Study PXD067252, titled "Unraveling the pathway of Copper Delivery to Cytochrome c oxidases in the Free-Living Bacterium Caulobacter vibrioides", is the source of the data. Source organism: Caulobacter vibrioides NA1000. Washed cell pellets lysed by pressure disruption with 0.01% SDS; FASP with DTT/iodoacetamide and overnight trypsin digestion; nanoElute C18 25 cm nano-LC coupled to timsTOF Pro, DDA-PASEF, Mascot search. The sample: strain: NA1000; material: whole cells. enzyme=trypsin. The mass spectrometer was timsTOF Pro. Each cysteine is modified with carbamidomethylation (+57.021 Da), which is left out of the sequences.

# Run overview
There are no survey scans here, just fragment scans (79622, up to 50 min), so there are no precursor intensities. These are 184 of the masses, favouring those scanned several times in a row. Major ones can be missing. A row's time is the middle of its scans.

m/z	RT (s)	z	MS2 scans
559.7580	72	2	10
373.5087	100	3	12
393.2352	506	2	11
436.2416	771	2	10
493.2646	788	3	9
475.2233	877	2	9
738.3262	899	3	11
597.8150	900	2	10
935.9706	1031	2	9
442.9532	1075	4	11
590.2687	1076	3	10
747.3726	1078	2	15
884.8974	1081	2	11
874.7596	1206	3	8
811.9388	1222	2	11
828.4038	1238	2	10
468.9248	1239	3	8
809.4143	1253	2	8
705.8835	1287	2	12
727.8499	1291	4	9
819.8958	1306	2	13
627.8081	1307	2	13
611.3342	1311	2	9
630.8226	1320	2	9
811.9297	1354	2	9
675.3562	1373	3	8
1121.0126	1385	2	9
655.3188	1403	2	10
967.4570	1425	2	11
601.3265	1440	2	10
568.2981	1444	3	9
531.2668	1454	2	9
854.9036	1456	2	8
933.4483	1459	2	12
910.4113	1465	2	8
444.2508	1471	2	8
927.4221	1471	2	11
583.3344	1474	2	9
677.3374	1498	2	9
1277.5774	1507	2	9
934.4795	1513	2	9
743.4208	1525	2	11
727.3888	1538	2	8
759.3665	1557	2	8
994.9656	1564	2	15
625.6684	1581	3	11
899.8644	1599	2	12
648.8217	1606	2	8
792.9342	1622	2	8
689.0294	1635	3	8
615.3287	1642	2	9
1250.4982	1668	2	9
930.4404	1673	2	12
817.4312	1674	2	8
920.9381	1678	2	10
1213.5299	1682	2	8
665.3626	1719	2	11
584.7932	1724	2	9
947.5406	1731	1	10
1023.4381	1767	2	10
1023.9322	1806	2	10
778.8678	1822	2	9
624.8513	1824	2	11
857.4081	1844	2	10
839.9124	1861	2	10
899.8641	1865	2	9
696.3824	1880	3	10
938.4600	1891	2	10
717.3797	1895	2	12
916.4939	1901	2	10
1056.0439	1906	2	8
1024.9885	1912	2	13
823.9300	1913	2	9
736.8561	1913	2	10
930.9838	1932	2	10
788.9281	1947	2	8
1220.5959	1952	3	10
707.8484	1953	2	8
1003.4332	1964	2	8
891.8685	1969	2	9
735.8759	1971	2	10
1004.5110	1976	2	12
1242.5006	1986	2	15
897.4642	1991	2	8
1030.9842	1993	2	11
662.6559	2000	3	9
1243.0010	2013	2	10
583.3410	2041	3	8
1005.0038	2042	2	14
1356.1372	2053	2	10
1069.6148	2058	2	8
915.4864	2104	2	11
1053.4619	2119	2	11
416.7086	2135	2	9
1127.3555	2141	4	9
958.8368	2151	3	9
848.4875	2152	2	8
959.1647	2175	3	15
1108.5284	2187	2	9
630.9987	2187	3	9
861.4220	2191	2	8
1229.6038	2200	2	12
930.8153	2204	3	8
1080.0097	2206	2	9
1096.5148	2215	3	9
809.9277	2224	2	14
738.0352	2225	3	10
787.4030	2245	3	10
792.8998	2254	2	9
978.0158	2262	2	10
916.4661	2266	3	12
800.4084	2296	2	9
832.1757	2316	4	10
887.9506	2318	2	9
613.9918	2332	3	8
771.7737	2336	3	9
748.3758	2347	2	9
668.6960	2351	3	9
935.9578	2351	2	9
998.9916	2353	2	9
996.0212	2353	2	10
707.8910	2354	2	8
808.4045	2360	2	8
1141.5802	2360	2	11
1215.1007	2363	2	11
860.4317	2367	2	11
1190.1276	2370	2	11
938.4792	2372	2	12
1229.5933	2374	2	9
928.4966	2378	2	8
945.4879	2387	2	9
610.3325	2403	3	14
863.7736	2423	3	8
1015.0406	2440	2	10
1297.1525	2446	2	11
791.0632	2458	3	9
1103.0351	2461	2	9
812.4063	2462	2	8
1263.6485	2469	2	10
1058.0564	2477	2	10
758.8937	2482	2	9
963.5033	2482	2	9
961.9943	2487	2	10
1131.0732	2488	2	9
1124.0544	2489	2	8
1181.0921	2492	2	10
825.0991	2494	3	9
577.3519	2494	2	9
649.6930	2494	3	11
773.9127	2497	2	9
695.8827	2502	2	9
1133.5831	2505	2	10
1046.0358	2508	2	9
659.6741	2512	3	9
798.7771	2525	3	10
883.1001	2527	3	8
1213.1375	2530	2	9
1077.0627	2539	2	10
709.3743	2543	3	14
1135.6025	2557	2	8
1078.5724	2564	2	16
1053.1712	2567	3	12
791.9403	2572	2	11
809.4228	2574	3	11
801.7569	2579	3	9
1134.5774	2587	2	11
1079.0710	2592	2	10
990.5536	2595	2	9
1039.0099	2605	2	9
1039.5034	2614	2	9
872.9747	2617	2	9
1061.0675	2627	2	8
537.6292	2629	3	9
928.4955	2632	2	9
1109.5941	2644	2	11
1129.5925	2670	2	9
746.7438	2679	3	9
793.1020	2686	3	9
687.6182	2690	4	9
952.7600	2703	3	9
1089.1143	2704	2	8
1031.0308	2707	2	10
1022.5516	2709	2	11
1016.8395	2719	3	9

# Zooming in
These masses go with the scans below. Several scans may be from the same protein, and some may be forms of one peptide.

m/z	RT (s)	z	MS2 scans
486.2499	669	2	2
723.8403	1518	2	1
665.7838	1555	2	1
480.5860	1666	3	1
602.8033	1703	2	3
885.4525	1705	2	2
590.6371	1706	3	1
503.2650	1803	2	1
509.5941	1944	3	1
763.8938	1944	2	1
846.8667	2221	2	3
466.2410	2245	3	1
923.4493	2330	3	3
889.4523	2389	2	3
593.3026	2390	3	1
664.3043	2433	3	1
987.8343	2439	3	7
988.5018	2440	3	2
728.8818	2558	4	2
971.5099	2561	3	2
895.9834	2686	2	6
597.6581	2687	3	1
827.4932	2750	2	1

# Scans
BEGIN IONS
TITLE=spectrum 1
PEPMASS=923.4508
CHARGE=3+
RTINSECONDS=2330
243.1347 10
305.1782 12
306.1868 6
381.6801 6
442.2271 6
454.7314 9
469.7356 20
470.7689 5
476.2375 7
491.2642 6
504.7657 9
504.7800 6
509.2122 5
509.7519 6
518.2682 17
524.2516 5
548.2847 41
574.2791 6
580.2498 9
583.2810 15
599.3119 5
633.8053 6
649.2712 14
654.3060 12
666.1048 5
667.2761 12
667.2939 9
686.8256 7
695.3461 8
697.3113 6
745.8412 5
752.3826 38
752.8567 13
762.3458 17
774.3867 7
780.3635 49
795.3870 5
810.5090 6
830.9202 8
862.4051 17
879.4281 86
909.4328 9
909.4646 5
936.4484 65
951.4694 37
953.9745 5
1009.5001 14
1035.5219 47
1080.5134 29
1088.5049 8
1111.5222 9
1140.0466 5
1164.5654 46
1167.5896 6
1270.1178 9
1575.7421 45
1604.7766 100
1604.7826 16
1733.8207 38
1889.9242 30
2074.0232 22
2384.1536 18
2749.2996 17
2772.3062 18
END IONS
Peak annotations: 243.13 [internal IE]; 305.18 [y3]; 381.68 [b9-H2O++]; 442.23 [internal IEAQ]; 476.24 [y9++]; 491.26 [y4]; 509.21 [b6]; 518.27 [b12++]; 548.28 [y5]; 580.25 [b7]; 649.27 [b8-H2O]; 667.28 [b8]; 686.83 [b15-H2O++]; 695.35 [y6]; 745.84 [y15-NH3++]; 752.38 [y7]; 752.86 [b17++]; 762.35 [b9-H2O]; 780.36 [b9]; 879.43 [b10]; 909.43 [b20++]; 936.45 [b11]; 951.47 [y9]; 1035.52 [b12]; 1080.51 [y10]; 1164.57 [b13]; 1575.74 [b18]; 1604.78 [y16]; 1733.82 [y17]; 1889.92 [y19]
Call: AHGAGDASLVGVEPEGGAIEAQGFGWASK
Confidence: 99%

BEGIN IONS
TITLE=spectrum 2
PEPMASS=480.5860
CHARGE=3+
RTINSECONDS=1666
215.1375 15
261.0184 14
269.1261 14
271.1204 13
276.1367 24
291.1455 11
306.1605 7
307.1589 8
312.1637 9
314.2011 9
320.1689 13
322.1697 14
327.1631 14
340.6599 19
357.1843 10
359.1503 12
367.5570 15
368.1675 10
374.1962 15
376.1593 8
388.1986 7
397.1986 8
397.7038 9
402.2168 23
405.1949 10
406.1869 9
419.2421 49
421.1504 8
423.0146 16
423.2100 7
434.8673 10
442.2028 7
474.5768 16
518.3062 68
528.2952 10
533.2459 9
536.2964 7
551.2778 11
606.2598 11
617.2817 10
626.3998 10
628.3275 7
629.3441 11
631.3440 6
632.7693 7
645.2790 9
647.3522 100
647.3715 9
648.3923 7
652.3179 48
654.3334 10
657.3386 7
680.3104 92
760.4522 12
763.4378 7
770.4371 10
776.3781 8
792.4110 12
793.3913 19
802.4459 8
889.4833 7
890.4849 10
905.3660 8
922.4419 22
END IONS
Peak annotations: 269.13 [b2-NH3]; 276.14 [b5++]; 306.16 [y2]; 340.66 [b6++]; 388.20 [b7-H2O++]; 397.20 [b7++]; 402.22 [y3-NH3]; 405.19 [b3-H2O]; 406.19 [b3-NH3]; 419.24 [y3]; 423.21 [b3]; 474.58 [precursor-H2O+++]; 518.31 [y4]; 551.28 [b5]; 629.34 [y5-H2O]; 647.35 [y5]; 652.32 [a6]; 680.31 [b6]; 760.45 [y6]; 776.38 [b7-NH3]; 793.39 [b7]; 889.48 [y7]; 922.44 [b8]
Call: ERHAGELEVIMR
Confidence: 99%

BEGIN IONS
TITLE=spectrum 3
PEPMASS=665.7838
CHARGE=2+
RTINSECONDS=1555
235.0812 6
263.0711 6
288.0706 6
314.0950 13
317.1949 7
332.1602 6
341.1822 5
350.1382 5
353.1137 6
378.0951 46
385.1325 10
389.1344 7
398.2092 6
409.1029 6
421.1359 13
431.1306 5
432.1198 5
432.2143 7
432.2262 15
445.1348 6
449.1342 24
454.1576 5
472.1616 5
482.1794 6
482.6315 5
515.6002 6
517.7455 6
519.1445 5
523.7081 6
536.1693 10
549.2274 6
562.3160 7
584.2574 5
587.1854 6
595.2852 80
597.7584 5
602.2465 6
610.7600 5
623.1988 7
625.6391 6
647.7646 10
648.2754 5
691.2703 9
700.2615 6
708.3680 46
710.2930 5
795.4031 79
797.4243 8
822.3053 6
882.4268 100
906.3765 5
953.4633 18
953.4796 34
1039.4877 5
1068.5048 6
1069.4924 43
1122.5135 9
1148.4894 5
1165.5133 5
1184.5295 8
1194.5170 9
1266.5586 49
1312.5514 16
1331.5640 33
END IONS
Peak annotations: 263.07 [b2]; 317.19 [y3]; 350.14 [internal YDA]; 378.10 [b3]; 389.13 [internal DDAS]; 398.21 [y7++]; 431.13 [b4-H2O]; 432.21 [y4]; 449.13 [b4]; 536.17 [b5]; 595.29 [y5]; 623.20 [b6]; 708.37 [y6]; 795.40 [y7]; 882.43 [y8]; 953.46 [y9]; 1068.50 [y10]; 1165.51 [y11-H2O]
Call: M[Oxidation]DDASSLYDAAR
Confidence: 99%

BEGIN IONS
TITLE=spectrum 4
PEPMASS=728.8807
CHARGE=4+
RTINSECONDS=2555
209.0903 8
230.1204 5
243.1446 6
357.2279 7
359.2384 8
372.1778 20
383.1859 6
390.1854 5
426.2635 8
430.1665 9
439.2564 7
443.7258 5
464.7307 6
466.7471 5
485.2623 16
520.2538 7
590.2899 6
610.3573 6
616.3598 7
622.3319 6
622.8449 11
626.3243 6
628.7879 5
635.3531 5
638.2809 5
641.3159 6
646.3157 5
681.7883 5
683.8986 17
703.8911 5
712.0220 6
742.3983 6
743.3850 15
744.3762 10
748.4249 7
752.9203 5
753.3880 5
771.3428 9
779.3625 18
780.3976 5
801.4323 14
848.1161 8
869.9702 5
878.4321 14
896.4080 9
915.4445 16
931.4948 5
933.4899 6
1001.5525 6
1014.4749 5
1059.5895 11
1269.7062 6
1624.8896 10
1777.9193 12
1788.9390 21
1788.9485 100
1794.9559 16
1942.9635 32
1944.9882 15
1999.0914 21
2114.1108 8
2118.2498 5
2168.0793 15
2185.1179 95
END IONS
Peak annotations: 372.18 [b3]; 485.26 [b4]; 520.25 [internal PAVDH]; 635.35 [y12++]; 703.89 [y13++]; 896.41 [b7-H2O]; 1269.71 [y12]; 1788.95 [y17]; 1999.09 [y19]; 2114.11 [y20]
Call: EELIWQDPIPAVDHPLADDKDIAALK
Confidence: 90%

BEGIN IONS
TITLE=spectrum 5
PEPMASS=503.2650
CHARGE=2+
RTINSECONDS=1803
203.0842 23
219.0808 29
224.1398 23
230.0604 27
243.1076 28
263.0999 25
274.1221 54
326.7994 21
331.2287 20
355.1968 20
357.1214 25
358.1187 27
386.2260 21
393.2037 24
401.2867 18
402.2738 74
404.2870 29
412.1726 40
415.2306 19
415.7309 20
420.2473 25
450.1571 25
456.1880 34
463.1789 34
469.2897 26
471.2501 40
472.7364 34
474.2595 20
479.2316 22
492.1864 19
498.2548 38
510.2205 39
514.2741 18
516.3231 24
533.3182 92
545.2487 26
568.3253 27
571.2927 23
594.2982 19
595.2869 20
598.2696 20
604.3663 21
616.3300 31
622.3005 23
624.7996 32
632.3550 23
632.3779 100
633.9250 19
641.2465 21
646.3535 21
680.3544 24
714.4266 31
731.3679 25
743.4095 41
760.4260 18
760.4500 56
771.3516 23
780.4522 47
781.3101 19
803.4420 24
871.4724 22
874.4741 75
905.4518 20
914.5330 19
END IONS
Peak annotations: 274.12 [internal MAA]; 331.23 [y3]; 357.12 [b3-NH3]; 402.27 [y4]; 456.19 [b4-NH3]; 533.32 [y5]; 632.38 [y6]; 743.41 [y7-NH3]; 760.45 [y7]; 874.47 [y8]
Call: MNQVMAALK
Confidence: 99%

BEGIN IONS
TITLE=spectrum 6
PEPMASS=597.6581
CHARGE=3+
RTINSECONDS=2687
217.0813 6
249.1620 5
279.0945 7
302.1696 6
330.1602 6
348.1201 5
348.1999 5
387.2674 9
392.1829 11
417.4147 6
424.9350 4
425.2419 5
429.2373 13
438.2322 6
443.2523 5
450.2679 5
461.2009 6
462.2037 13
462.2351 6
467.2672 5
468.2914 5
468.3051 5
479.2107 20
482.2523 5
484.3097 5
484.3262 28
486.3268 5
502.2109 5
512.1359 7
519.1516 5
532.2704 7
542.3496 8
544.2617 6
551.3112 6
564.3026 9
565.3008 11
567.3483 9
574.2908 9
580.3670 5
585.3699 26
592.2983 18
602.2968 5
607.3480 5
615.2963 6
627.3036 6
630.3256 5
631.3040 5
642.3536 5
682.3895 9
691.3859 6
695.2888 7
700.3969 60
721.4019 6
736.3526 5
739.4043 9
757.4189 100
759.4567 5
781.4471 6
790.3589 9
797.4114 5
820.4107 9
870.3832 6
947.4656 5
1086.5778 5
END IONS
Peak annotations: 217.08 [internal DT]; 249.16 [a2]; 279.09 [internal YD]; 387.27 [y3]; 392.18 [b3]; 443.25 [internal IIDT]; 461.20 [b4-H2O]; 467.27 [y13+++]; 479.21 [b4]; 484.33 [y4]; 564.30 [a5]; 574.29 [b5-H2O]; 585.37 [y5]; 592.30 [b5]; 682.39 [y6-H2O]; 691.39 [y13-H2O++]; 700.40 [y6]; 739.40 [y7-H2O]; 757.42 [y7]; 820.41 [b7]; 1086.58 [y10]
Call: IYDSIIDTIGDTPLVR
Confidence: 99%

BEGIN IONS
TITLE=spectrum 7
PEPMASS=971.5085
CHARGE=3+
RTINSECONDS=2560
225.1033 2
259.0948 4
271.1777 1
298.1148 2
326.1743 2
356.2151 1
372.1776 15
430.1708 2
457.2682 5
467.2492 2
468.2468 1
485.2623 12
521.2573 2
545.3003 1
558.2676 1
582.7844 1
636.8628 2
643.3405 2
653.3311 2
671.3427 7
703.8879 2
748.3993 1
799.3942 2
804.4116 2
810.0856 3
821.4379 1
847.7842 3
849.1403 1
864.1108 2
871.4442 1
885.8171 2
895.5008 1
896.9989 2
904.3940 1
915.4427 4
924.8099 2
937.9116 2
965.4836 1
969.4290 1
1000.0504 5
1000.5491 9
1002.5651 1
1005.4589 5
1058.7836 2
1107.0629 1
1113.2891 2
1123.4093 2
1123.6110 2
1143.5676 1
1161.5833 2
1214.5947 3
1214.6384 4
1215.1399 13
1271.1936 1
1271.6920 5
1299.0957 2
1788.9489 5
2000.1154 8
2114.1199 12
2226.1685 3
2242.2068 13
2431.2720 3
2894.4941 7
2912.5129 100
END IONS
Same neutral mass as scan 4, at another charge and at about the same time. Shared peaks include that scan's b3, b4, y13++, y17 and y20.
Peak annotations: 259.09 [b2]; 326.17 [internal DPI]; 372.18 [b3]; 430.17 [internal WQD]; 457.27 [a4]; 467.25 [b4-H2O]; 485.26 [b4]; 653.33 [b5-H2O]; 671.34 [b5]; 703.89 [y13++]; 799.39 [b6]; 847.78 [y23+++]; 1000.05 [y19++]; 1000.55 [y19++ iso1]; 1214.64 [y22++]; 1271.19 [y23++]; 1788.95 [y17]; 2114.12 [y20]; 2242.21 [y21]; 2912.51 [precursor]
Call: EELIWQDPIPAVDHPLADDKDIAALK
Confidence: 90%

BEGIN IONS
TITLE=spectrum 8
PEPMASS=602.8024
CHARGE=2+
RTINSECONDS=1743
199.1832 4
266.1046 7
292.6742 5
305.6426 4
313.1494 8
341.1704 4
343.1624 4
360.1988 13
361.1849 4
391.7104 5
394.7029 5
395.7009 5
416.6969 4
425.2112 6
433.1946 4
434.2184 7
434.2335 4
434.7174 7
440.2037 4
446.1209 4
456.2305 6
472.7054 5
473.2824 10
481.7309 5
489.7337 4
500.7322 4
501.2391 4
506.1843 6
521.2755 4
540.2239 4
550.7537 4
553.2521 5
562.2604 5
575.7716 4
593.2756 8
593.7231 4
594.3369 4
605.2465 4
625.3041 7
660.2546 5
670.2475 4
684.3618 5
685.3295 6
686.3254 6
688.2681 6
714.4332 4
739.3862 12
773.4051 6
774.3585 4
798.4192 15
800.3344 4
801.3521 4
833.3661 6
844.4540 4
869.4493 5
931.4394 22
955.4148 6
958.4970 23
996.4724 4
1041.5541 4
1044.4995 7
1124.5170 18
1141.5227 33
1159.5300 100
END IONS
Peak annotations: 343.16 [b6-H2O++]; 773.41 [y7]; 844.45 [y8]; 931.44 [b8]; 958.50 [y9]; 1044.50 [b9]
Call: VM[Oxidation]NADRLDLAA
Confidence: 90%

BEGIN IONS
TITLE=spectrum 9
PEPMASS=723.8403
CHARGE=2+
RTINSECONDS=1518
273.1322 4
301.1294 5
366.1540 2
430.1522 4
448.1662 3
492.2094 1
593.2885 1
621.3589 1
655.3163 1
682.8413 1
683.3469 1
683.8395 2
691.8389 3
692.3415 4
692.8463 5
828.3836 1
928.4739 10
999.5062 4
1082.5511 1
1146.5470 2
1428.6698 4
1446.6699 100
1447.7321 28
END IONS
Peak annotations: 273.13 [a2]; 301.13 [b2]; 430.15 [b3-H2O]; 448.17 [b3]; 655.32 [y11++]; 691.84 [precursor-CH4SO++]; 692.34 [precursor-CH4SO++ iso1]; 692.85 [precursor-CH4SO++ iso2]; 928.47 [y8]; 999.51 [y9]; 1082.55 [y10-CH4SO]; 1146.55 [y10]; 1446.67 [precursor]
Call: HYM[Oxidation]APEEALVDR
Confidence: 90%

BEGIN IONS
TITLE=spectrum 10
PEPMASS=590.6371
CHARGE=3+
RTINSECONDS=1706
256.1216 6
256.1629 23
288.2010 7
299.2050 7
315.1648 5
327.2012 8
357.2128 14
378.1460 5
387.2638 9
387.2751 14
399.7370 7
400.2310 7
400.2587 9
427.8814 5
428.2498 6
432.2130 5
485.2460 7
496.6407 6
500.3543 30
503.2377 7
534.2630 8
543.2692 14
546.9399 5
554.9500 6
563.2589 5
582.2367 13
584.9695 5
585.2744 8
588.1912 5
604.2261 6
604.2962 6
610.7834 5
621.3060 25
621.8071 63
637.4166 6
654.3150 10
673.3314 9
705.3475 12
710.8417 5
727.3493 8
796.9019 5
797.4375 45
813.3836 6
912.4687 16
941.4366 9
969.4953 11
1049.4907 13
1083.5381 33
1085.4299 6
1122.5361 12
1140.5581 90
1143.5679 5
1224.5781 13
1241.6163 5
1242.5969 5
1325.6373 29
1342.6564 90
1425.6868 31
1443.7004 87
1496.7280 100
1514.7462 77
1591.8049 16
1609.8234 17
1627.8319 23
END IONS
Peak annotations: 256.16 [b3]; 288.20 [y2]; 299.21 [a4]; 327.20 [b4]; 357.21 [internal AIAT]; 387.28 [y3]; 400.26 [a5]; 428.25 [b5]; 485.25 [y8++]; 500.35 [y4]; 584.97 [precursor-NH3+++]; 621.31 [y11++]; 637.42 [y5]; 797.44 [y6]; 912.47 [y7]; 969.50 [y8]; 1083.54 [y9]; 1122.54 [y10-H2O]; 1140.56 [y10]; 1224.58 [y11-NH3]; 1241.62 [y11]; 1325.64 [y12-NH3]; 1342.66 [y12]; 1425.69 [y13-H2O]; 1443.70 [y13]; 1496.73 [y14-H2O]; 1514.75 [y14]; 1609.82 [y15-H2O]; 1627.83 [y15]
Call: AAIATTTGNGDCHLVLR
Confidence: 99%

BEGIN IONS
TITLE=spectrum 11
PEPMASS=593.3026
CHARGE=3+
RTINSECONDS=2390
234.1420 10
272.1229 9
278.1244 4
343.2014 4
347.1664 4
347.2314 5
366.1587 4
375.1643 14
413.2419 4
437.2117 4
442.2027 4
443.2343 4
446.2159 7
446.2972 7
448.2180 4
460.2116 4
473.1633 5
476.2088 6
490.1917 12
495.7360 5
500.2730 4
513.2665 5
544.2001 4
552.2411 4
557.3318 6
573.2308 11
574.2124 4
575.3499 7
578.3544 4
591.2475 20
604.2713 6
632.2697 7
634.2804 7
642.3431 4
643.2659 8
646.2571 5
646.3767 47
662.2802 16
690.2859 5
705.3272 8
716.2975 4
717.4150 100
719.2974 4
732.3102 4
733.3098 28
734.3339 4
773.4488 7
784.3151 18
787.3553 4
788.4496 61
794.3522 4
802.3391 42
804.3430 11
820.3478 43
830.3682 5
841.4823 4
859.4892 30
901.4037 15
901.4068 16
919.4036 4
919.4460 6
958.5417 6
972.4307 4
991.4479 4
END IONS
Peak annotations: 234.14 [y2]; 272.12 [internal AAE]; 347.23 [y3]; 375.16 [internal PNY]; 413.24 [internal AEVL]; 446.30 [y4]; 448.22 [a4]; 476.21 [b4]; 490.19 [internal PNYD]; 557.33 [y5-H2O]; 573.23 [b5-H2O]; 574.21 [b5-NH3]; 575.35 [y5]; 591.25 [b5]; 632.27 [internal PNYDAA]; 634.28 [a6]; 646.38 [y6]; 662.28 [b6]; 716.30 [b7-NH3]; 717.42 [y7]; 733.31 [b7]; 788.45 [y8]; 802.34 [b8-H2O]; 820.35 [b8]; 841.48 [y9-H2O]; 859.49 [y9]; 901.40 [b9-H2O]; 919.40 [b9]; 958.54 [y10]; 972.43 [b10-H2O]
Call: TPNYDAASVAAAAEVLSK
Confidence: 99%

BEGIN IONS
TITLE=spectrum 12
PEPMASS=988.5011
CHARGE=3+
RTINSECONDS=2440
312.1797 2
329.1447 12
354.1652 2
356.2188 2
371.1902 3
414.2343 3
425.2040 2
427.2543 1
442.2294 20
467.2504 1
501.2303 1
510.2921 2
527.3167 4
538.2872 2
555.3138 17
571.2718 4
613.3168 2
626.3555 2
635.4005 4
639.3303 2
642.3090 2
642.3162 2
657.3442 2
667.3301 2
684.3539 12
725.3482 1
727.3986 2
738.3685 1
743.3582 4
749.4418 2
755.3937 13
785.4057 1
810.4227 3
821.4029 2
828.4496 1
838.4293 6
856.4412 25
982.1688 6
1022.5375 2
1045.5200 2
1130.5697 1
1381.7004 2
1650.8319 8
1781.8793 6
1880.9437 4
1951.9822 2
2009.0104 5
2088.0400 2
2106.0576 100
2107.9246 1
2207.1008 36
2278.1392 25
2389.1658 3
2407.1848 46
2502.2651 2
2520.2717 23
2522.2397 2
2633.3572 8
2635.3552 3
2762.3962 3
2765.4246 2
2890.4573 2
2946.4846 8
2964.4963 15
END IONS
Peak annotations: 312.18 [y2]; 329.14 [b3]; 356.22 [internal ELI]; 371.19 [internal QEL]; 414.23 [a4]; 425.20 [b4-NH3]; 427.25 [internal LIEA]; 442.23 [b4]; 527.32 [a5]; 538.29 [b5-NH3]; 555.31 [b5]; 635.40 [y5]; 667.33 [b6-NH3]; 684.35 [b6]; 727.40 [a7]; 738.37 [b7-NH3]; 749.44 [y6]; 755.39 [b7]; 1650.83 [y14]; 1781.88 [y15]; 1880.94 [y16]; 1951.98 [y17]; 2009.01 [y18]; 2522.24 [y23]; 2635.36 [y24]
Call: AQELIEASP[Oxidation]GAVMPQQFENSANPLIHR
Confidence: 70%
Close rivals: AQELIEASPGAVM[Oxidation]PQQFENSANPLIHR [25%]
The doubt is over which residue is modified.

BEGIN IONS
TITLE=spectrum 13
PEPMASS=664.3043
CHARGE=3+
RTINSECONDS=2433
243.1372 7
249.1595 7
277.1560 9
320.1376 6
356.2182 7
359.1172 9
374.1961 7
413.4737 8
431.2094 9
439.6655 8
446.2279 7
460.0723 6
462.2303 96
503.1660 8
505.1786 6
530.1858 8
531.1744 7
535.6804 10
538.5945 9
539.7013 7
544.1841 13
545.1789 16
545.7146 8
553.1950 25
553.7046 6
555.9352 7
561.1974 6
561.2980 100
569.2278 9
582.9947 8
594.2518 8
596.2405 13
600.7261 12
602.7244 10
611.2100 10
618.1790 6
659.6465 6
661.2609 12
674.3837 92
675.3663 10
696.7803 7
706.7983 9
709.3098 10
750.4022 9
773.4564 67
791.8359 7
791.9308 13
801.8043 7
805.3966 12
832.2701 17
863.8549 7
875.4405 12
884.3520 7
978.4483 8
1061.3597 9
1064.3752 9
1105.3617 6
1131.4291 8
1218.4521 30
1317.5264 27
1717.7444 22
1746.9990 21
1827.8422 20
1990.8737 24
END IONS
Peak annotations: none made
Call: no peptide assigned

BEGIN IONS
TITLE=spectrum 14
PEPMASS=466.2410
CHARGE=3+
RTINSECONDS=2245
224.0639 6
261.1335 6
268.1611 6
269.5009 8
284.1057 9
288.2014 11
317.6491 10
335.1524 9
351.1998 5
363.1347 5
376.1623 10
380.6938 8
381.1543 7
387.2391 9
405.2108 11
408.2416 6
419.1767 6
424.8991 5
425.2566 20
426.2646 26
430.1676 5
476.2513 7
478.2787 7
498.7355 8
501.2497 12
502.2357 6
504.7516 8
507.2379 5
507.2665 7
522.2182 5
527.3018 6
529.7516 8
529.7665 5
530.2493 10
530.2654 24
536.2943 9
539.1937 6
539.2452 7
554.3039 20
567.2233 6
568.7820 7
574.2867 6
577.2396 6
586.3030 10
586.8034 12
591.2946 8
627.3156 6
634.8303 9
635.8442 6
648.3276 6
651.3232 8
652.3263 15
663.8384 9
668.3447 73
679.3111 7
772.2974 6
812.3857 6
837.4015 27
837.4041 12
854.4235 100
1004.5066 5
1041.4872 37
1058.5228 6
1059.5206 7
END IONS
Peak annotations: 288.20 [y2]; 425.26 [y3]; 430.17 [internal WNE]; 501.25 [y7++]; 529.77 [y8++]; 536.29 [y4-H2O]; 554.30 [y4]; 577.24 [internal FWNE]; 586.30 [y9++]; 586.80 [y9++ iso1]; 634.83 [y10++]; 651.32 [y5-NH3]; 668.34 [y5]; 837.40 [y6-NH3]; 854.42 [y6]; 1041.49 [y8-NH3]; 1058.52 [y8]; 1059.52 [y8 iso1]
Call: AGPLGFWNEHLR
Confidence: 99%

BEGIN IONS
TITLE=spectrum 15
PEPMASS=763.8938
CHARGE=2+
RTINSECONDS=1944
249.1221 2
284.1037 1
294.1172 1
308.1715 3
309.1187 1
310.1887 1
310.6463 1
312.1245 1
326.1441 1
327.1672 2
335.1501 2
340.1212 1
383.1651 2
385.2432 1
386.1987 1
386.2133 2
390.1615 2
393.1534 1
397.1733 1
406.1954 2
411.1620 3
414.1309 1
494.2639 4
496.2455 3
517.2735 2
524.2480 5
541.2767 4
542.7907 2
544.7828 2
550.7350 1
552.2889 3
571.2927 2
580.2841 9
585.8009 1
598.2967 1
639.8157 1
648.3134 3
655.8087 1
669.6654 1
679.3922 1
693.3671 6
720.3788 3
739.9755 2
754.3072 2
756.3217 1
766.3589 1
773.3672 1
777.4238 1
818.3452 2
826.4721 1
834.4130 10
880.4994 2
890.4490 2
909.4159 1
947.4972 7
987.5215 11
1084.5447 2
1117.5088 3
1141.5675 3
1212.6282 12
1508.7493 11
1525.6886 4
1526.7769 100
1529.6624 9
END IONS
Peak annotations: 308.17 [internal GHL]; 335.15 [y2]; 386.20 [b4]; 552.29 [b11-H2O++]; 571.29 [y10++]; 580.28 [b6]; 598.30 [y11-NH3++]; 648.31 [y5]; 693.37 [b7]; 720.38 [y13++]; 834.41 [y7]; 947.50 [y8]; 1084.54 [y9]; 1141.57 [y10]; 1212.63 [y11]; 1526.78 [precursor]
Call: SNLAGHLSVLEACR
Confidence: 99%

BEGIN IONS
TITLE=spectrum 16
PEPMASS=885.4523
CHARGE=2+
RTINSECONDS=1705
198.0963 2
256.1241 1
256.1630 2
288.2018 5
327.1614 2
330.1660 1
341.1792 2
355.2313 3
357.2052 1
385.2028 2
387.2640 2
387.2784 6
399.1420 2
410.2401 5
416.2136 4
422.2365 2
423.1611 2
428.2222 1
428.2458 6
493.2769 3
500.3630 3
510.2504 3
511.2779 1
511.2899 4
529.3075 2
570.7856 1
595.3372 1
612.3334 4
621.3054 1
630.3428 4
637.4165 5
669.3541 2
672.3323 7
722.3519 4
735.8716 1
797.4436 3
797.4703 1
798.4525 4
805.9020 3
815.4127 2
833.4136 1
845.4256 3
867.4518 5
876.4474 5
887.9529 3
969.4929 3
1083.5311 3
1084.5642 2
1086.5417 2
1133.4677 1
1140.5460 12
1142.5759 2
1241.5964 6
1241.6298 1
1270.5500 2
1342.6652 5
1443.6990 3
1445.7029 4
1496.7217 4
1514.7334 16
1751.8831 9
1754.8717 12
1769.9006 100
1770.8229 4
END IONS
The same neutral mass as scan 10, at another charge and at about the same time. The peaks in common include that scan's y8, y9, y10, y11, y11++, y12, y13 and y14.
Peak annotations: 256.16 [b3]; 288.20 [y2]; 387.28 [y3]; 410.24 [b5-H2O]; 428.25 [b5]; 500.36 [y4]; 510.25 [internal CHLV]; 511.29 [b6-H2O]; 529.31 [b6]; 570.79 [y10++]; 612.33 [b7-H2O]; 621.31 [y11++]; 630.34 [b7]; 637.42 [y5]; 669.35 [b8-H2O]; 722.35 [y13++]; 797.44 [y6]; 805.90 [y15-NH3++]; 876.45 [precursor-H2O++]; 969.49 [y8]; 1083.53 [y9]; 1133.47 [b12]; 1140.55 [y10]; 1241.60 [y11]; 1270.55 [b13]; 1342.67 [y12]; 1443.70 [y13]; 1496.72 [y14-H2O]; 1514.73 [y14]; 1769.90 [precursor]
Call: AAIATTTGNGDCHLVLR
Confidence: 99%

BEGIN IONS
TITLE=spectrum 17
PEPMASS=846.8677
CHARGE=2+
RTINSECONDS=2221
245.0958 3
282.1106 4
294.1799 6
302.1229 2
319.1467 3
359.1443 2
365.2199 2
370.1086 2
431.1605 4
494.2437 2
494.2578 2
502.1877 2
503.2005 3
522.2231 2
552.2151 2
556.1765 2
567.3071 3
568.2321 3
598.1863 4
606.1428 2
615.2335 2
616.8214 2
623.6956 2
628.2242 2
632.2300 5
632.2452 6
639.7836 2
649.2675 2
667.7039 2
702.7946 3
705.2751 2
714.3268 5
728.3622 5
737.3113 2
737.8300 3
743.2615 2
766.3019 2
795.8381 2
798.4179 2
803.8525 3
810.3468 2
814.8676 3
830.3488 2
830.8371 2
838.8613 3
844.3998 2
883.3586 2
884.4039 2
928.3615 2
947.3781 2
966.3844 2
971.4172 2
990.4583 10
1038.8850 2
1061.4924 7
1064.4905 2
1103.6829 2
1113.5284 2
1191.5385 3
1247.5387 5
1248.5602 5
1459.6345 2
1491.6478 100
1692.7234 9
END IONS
Peak annotations: 245.10 [internal PM[Oxidation]]; 282.11 [b3-NH3]; 294.18 [y2]; 365.22 [y3]; 431.16 [internal PM[Oxidation]GE]; 494.26 [y4]; 503.20 [b5]; 568.23 [b6-CH4SO]; 632.23 [b6]; 649.27 [internal PM[Oxidation]GEAF]; 728.36 [y6]; 737.31 [y13-H2O++]; 814.87 [precursor-CH4SO++]; 990.46 [y8]; 1061.49 [y9]; 1247.54 [y11]; 1491.65 [y13]; 1692.72 [precursor]
Call: SNPM[Oxidation]GEAFDYAEAFK
Confidence: 99%

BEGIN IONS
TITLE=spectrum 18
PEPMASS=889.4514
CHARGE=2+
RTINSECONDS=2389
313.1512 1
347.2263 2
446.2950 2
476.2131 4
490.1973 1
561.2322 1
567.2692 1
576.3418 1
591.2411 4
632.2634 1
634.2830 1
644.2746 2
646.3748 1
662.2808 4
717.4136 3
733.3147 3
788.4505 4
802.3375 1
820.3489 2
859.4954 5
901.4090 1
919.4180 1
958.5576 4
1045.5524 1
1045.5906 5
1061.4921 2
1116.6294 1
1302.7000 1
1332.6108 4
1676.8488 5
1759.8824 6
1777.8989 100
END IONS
Same neutral mass as scan 11, at another charge and at about the same time. Shared peaks include that scan's b9, y3, y4, y6, y7, y8, y9 and y10.
Peak annotations: 313.15 [b3]; 347.23 [y3]; 446.30 [y4]; 476.21 [b4]; 490.20 [internal PNYD]; 561.23 [internal PNYDA]; 591.24 [b5]; 634.28 [a6]; 644.27 [b6-H2O]; 646.37 [y6]; 662.28 [b6]; 717.41 [y7]; 733.31 [b7]; 788.45 [y8]; 802.34 [b8-H2O]; 820.35 [b8]; 859.50 [y9]; 901.41 [b9-H2O]; 919.42 [b9]; 958.56 [y10]; 1045.59 [y11]; 1061.49 [b11]; 1116.63 [y12]; 1302.70 [y14]; 1332.61 [b14]; 1676.85 [y17]; 1777.90 [precursor]
Call: TPNYDAASVAAAAEVLSK
Confidence: 99%

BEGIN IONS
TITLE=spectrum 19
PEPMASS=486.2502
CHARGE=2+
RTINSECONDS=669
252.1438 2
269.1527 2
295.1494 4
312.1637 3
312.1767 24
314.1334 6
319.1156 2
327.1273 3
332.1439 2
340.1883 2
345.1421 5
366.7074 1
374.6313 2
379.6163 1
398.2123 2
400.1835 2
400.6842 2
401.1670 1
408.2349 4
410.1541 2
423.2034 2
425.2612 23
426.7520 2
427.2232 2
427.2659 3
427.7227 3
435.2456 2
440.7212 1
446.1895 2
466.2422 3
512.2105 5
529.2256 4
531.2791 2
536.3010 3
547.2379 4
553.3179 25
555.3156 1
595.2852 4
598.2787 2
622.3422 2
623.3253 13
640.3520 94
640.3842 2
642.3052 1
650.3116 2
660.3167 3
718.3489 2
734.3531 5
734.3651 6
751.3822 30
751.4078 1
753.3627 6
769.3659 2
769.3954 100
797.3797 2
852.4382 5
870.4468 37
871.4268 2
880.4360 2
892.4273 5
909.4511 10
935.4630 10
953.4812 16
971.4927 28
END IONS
Peak annotations: 295.15 [y2-NH3]; 312.16 [y5-NH3++]; 312.18 [y2]; 314.13 [b3-H2O]; 327.13 [internal ESQ-H2O]; 332.14 [b3]; 345.14 [internal ESQ]; 401.17 [b4-H2O]; 408.23 [y3-NH3]; 425.26 [y3]; 446.19 [internal TESQ]; 466.24 [internal SQIH]; 529.23 [b5-H2O]; 536.30 [y4-NH3]; 547.24 [b5]; 553.32 [y4]; 622.34 [y5-H2O]; 623.33 [y5-NH3]; 640.35 [y5]; 642.31 [b6-H2O]; 660.32 [b6]; 751.38 [y6-H2O]; 769.40 [y6]; 797.38 [b7]; 852.44 [y7-H2O]; 870.45 [y7]; 971.49 [precursor]
Call: TTESQIHR
Confidence: 99%

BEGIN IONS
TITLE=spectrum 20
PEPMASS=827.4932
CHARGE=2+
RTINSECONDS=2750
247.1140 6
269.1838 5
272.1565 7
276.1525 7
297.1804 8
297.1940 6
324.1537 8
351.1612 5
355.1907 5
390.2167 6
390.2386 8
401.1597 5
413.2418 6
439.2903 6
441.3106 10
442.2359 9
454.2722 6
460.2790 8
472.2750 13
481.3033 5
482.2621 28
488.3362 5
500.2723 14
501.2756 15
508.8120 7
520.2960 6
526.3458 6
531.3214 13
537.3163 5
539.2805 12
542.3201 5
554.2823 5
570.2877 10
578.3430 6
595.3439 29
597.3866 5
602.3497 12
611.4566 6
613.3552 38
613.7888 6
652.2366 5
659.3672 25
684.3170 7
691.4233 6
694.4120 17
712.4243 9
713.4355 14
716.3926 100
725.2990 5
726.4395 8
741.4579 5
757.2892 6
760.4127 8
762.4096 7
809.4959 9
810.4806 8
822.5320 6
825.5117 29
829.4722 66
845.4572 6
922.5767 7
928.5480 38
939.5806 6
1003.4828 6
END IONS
Peak annotations: 276.15 [y2]; 413.24 [internal LADL]; 460.28 [y4]; 472.28 [a5]; 482.26 [b5-H2O]; 500.27 [b5]; 531.32 [y5]; 595.34 [b6-H2O]; 602.35 [y6]; 613.36 [b6]; 659.37 [y7]; 716.39 [y8]; 726.44 [b7]; 825.51 [b8]; 829.47 [y9]; 928.55 [y10]
Call: ISLADLIVLGGAAAIEK
Confidence: 99%

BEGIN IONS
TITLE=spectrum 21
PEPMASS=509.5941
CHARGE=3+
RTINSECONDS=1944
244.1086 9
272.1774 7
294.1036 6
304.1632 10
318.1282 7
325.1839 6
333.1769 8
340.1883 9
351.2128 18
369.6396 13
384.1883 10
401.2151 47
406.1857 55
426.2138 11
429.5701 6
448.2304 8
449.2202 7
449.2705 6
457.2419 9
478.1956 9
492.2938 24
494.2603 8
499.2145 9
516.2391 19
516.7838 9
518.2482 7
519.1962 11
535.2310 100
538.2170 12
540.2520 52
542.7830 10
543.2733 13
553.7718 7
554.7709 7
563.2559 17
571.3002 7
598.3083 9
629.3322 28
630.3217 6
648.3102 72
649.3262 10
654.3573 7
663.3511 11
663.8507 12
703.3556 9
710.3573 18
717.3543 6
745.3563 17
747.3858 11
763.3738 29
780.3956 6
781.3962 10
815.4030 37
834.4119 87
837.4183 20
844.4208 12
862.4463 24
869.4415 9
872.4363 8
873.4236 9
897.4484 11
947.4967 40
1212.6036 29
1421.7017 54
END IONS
The same neutral mass as scan 15, at another charge and at about the same time. The peaks in common include that scan's y5, y7, y8, y10++ and y11.
Peak annotations: 318.13 [y2-NH3]; 406.19 [y3]; 535.23 [y4]; 542.78 [y9++]; 563.26 [b6-NH3]; 571.30 [y10++]; 598.31 [y11-NH3++]; 648.31 [y5]; 654.36 [y12-H2O++]; 663.35 [y12++]; 663.85 [y12++ iso1]; 747.39 [y6]; 763.37 [b8-NH3]; 780.40 [b8]; 834.41 [y7]; 862.45 [b9-NH3]; 947.50 [y8]; 1212.60 [y11]
Call: SNLAGHLSVLEACR
Confidence: 99%
Another precursor seems to contribute: RPDGNIGWIDPER, 3+, precursor 508.92. Ions: 304.16 [y2]; 401.22 [y3]; 516.24 [y4]; 540.25 [b5]; 710.36 [b7]; 815.40 [y6]

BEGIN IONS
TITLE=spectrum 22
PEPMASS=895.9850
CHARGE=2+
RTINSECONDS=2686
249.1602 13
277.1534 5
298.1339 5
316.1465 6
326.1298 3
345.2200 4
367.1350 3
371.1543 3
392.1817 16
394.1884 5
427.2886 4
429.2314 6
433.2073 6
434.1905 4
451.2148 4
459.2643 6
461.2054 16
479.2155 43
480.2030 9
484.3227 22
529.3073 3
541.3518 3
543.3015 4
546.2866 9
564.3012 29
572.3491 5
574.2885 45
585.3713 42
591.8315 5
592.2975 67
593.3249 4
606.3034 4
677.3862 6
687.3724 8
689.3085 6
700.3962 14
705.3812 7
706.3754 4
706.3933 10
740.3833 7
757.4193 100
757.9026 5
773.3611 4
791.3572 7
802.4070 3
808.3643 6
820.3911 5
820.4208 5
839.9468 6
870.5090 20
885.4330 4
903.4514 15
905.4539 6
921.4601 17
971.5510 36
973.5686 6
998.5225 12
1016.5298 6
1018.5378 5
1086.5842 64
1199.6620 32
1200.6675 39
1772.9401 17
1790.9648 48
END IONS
Same neutral mass as scan 6, in a different charge state and at about the same time. Shared peaks include scan 6's b4, b5, b7, y4, y5, y6, y7 and y10.
Peak annotations: 249.16 [a2]; 277.15 [b2]; 371.15 [internal GDTP]; 392.18 [b3]; 429.23 [internal DSII]; 451.21 [a4]; 461.21 [b4-H2O]; 479.22 [b4]; 484.32 [y4]; 564.30 [a5]; 574.29 [b5-H2O]; 585.37 [y5]; 591.83 [y11-NH3++]; 592.30 [b5]; 677.39 [a6]; 687.37 [b6-H2O]; 700.40 [y6]; 705.38 [b6]; 740.38 [y7-NH3]; 757.42 [y7]; 757.90 [y14++]; 802.41 [b7-H2O]; 820.42 [b7]; 870.51 [y8]; 903.45 [b8-H2O]; 921.46 [b8]; 971.55 [y9]; 1016.53 [b9-H2O]; 1086.58 [y10]; 1199.66 [y11]; 1200.67 [y11 iso1]
Call: IYDSIIDTIGDTPLVR
Confidence: 99%

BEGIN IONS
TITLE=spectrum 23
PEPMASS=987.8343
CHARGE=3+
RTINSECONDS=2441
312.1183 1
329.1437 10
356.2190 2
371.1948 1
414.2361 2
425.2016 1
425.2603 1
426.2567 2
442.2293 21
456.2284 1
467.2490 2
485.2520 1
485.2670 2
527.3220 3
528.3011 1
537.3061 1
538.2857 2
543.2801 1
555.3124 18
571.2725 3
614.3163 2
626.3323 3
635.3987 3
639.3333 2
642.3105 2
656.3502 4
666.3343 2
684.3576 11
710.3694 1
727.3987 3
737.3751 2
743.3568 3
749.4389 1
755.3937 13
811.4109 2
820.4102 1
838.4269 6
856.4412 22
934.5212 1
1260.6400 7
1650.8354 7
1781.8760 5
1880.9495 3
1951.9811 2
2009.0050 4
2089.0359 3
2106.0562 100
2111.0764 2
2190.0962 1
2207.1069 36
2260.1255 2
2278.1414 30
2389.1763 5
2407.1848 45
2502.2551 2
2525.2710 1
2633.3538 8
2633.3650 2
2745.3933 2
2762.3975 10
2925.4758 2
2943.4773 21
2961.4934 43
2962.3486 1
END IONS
Peak annotations: 312.12 [b3-NH3]; 329.14 [b3]; 356.22 [internal ELI]; 371.19 [internal QEL]; 414.24 [a4]; 425.20 [b4-NH3]; 425.26 [y3]; 442.23 [b4]; 456.23 [internal VMPQ]; 527.32 [a5]; 537.31 [b5-H2O]; 538.29 [b5-NH3]; 555.31 [b5]; 635.40 [y5]; 684.36 [b6]; 727.40 [a7]; 749.44 [y6]; 755.39 [b7]; 838.43 [b8-H2O]; 856.44 [b8]; 1260.64 [y23++]; 1650.84 [y14]; 1781.88 [y15]; 1880.95 [y16]; 1951.98 [y17]; 2009.01 [y18]; 2089.04 [y19-NH3]; 2106.06 [y19]; 2207.11 [y20]; 2260.13 [y21-H2O]; 2278.14 [y21]; 2389.18 [y22-H2O]; 2407.18 [y22]; 2502.26 [y23-H2O]; 2633.35 [y24]; 2762.40 [y25]; 2961.49 [precursor]
Call: AQELIEATPGAVMPQQFENSANPLIHR
Confidence: 98%

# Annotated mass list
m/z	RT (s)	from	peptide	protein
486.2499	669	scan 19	TTESQIHR	Phospho-2-dehydro-3-deoxyheptonate aldolase (A0A0H3C6M7)
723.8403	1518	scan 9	HYM[Oxidation]APEEALVDR	katG
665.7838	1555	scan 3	M[Oxidation]DDASSLYDAAR	cysteine synthase (A0A0H3CE62)
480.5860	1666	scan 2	ERHAGELEVIMR	Phospho-2-dehydro-3-deoxyheptonate aldolase (A0A0H3C6M7)
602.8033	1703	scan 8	VM[Oxidation]NADRLDLAA	katG
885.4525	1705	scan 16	AAIATTTGNGDCHLVLR	Phospho-2-dehydro-3-deoxyheptonate aldolase (A0A0H3C6M7)
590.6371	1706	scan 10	AAIATTTGNGDCHLVLR	Phospho-2-dehydro-3-deoxyheptonate aldolase (A0A0H3C6M7)
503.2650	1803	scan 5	MNQVMAALK	SIMPL family protein (A0A0H3CAI1)
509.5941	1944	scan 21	SNLAGHLSVLEACR	UDP-N-acetylglucosamine 4-epimerase (A0A0H3CC61)
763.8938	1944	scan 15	SNLAGHLSVLEACR	UDP-N-acetylglucosamine 4-epimerase (A0A0H3CC61)
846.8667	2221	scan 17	SNPM[Oxidation]GEAFDYAEAFK	katG
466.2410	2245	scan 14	AGPLGFWNEHLR	Uncharacterized protein (A0A0H3IFM9)
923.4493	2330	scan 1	AHGAGDASLVGVEPEGGAIEAQGFGWASK	katG
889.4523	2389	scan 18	TPNYDAASVAAAAEVLSK	Phospho-2-dehydro-3-deoxyheptonate aldolase (A0A0H3C6M7)
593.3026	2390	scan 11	TPNYDAASVAAAAEVLSK	Phospho-2-dehydro-3-deoxyheptonate aldolase (A0A0H3C6M7)
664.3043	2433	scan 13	unassigned	-
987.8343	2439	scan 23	AQELIEATPGAVMPQQFENSANPLIHR	cysteine synthase (A0A0H3CE62)
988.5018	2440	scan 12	AQELIEASP[Oxidation]GAVMPQQFENSANPLIHR (site uncertain)	a variant or close relative of cysteine synthase (A0A0H3CE62)
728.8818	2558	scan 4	EELIWQDPIPAVDHPLADDKDIAALK	katG
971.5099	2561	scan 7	EELIWQDPIPAVDHPLADDKDIAALK	katG
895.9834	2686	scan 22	IYDSIIDTIGDTPLVR	cysteine synthase (A0A0H3CE62)
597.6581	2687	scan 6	IYDSIIDTIGDTPLVR	cysteine synthase (A0A0H3CE62)
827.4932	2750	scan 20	ISLADLIVLGGAAAIEK	katG

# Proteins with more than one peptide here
- Scans 1, 4, 7, 8, 9, 17 and 20: 6 peptides of Catalase-peroxidase (katG, O31066). These scans cover residues 43-57, 263-291, 421-446, 524-540, 589-600 and 717-727 of its 727 residues.
- Scans 2, 10, 11, 16, 18 and 19: 4 peptides of Phospho-2-dehydro-3-deoxyheptonate aldolase (CCNA_01463, A0A0H3C6M7). These scans cover residues 92-103, 177-184, 229-245 and 249-266 of its 369 residues.
- Scans 3, 6, 12, 22 and 23: 4 peptides of cysteine synthase (CCNA_03740, A0A0H3CE62) or of its close relatives.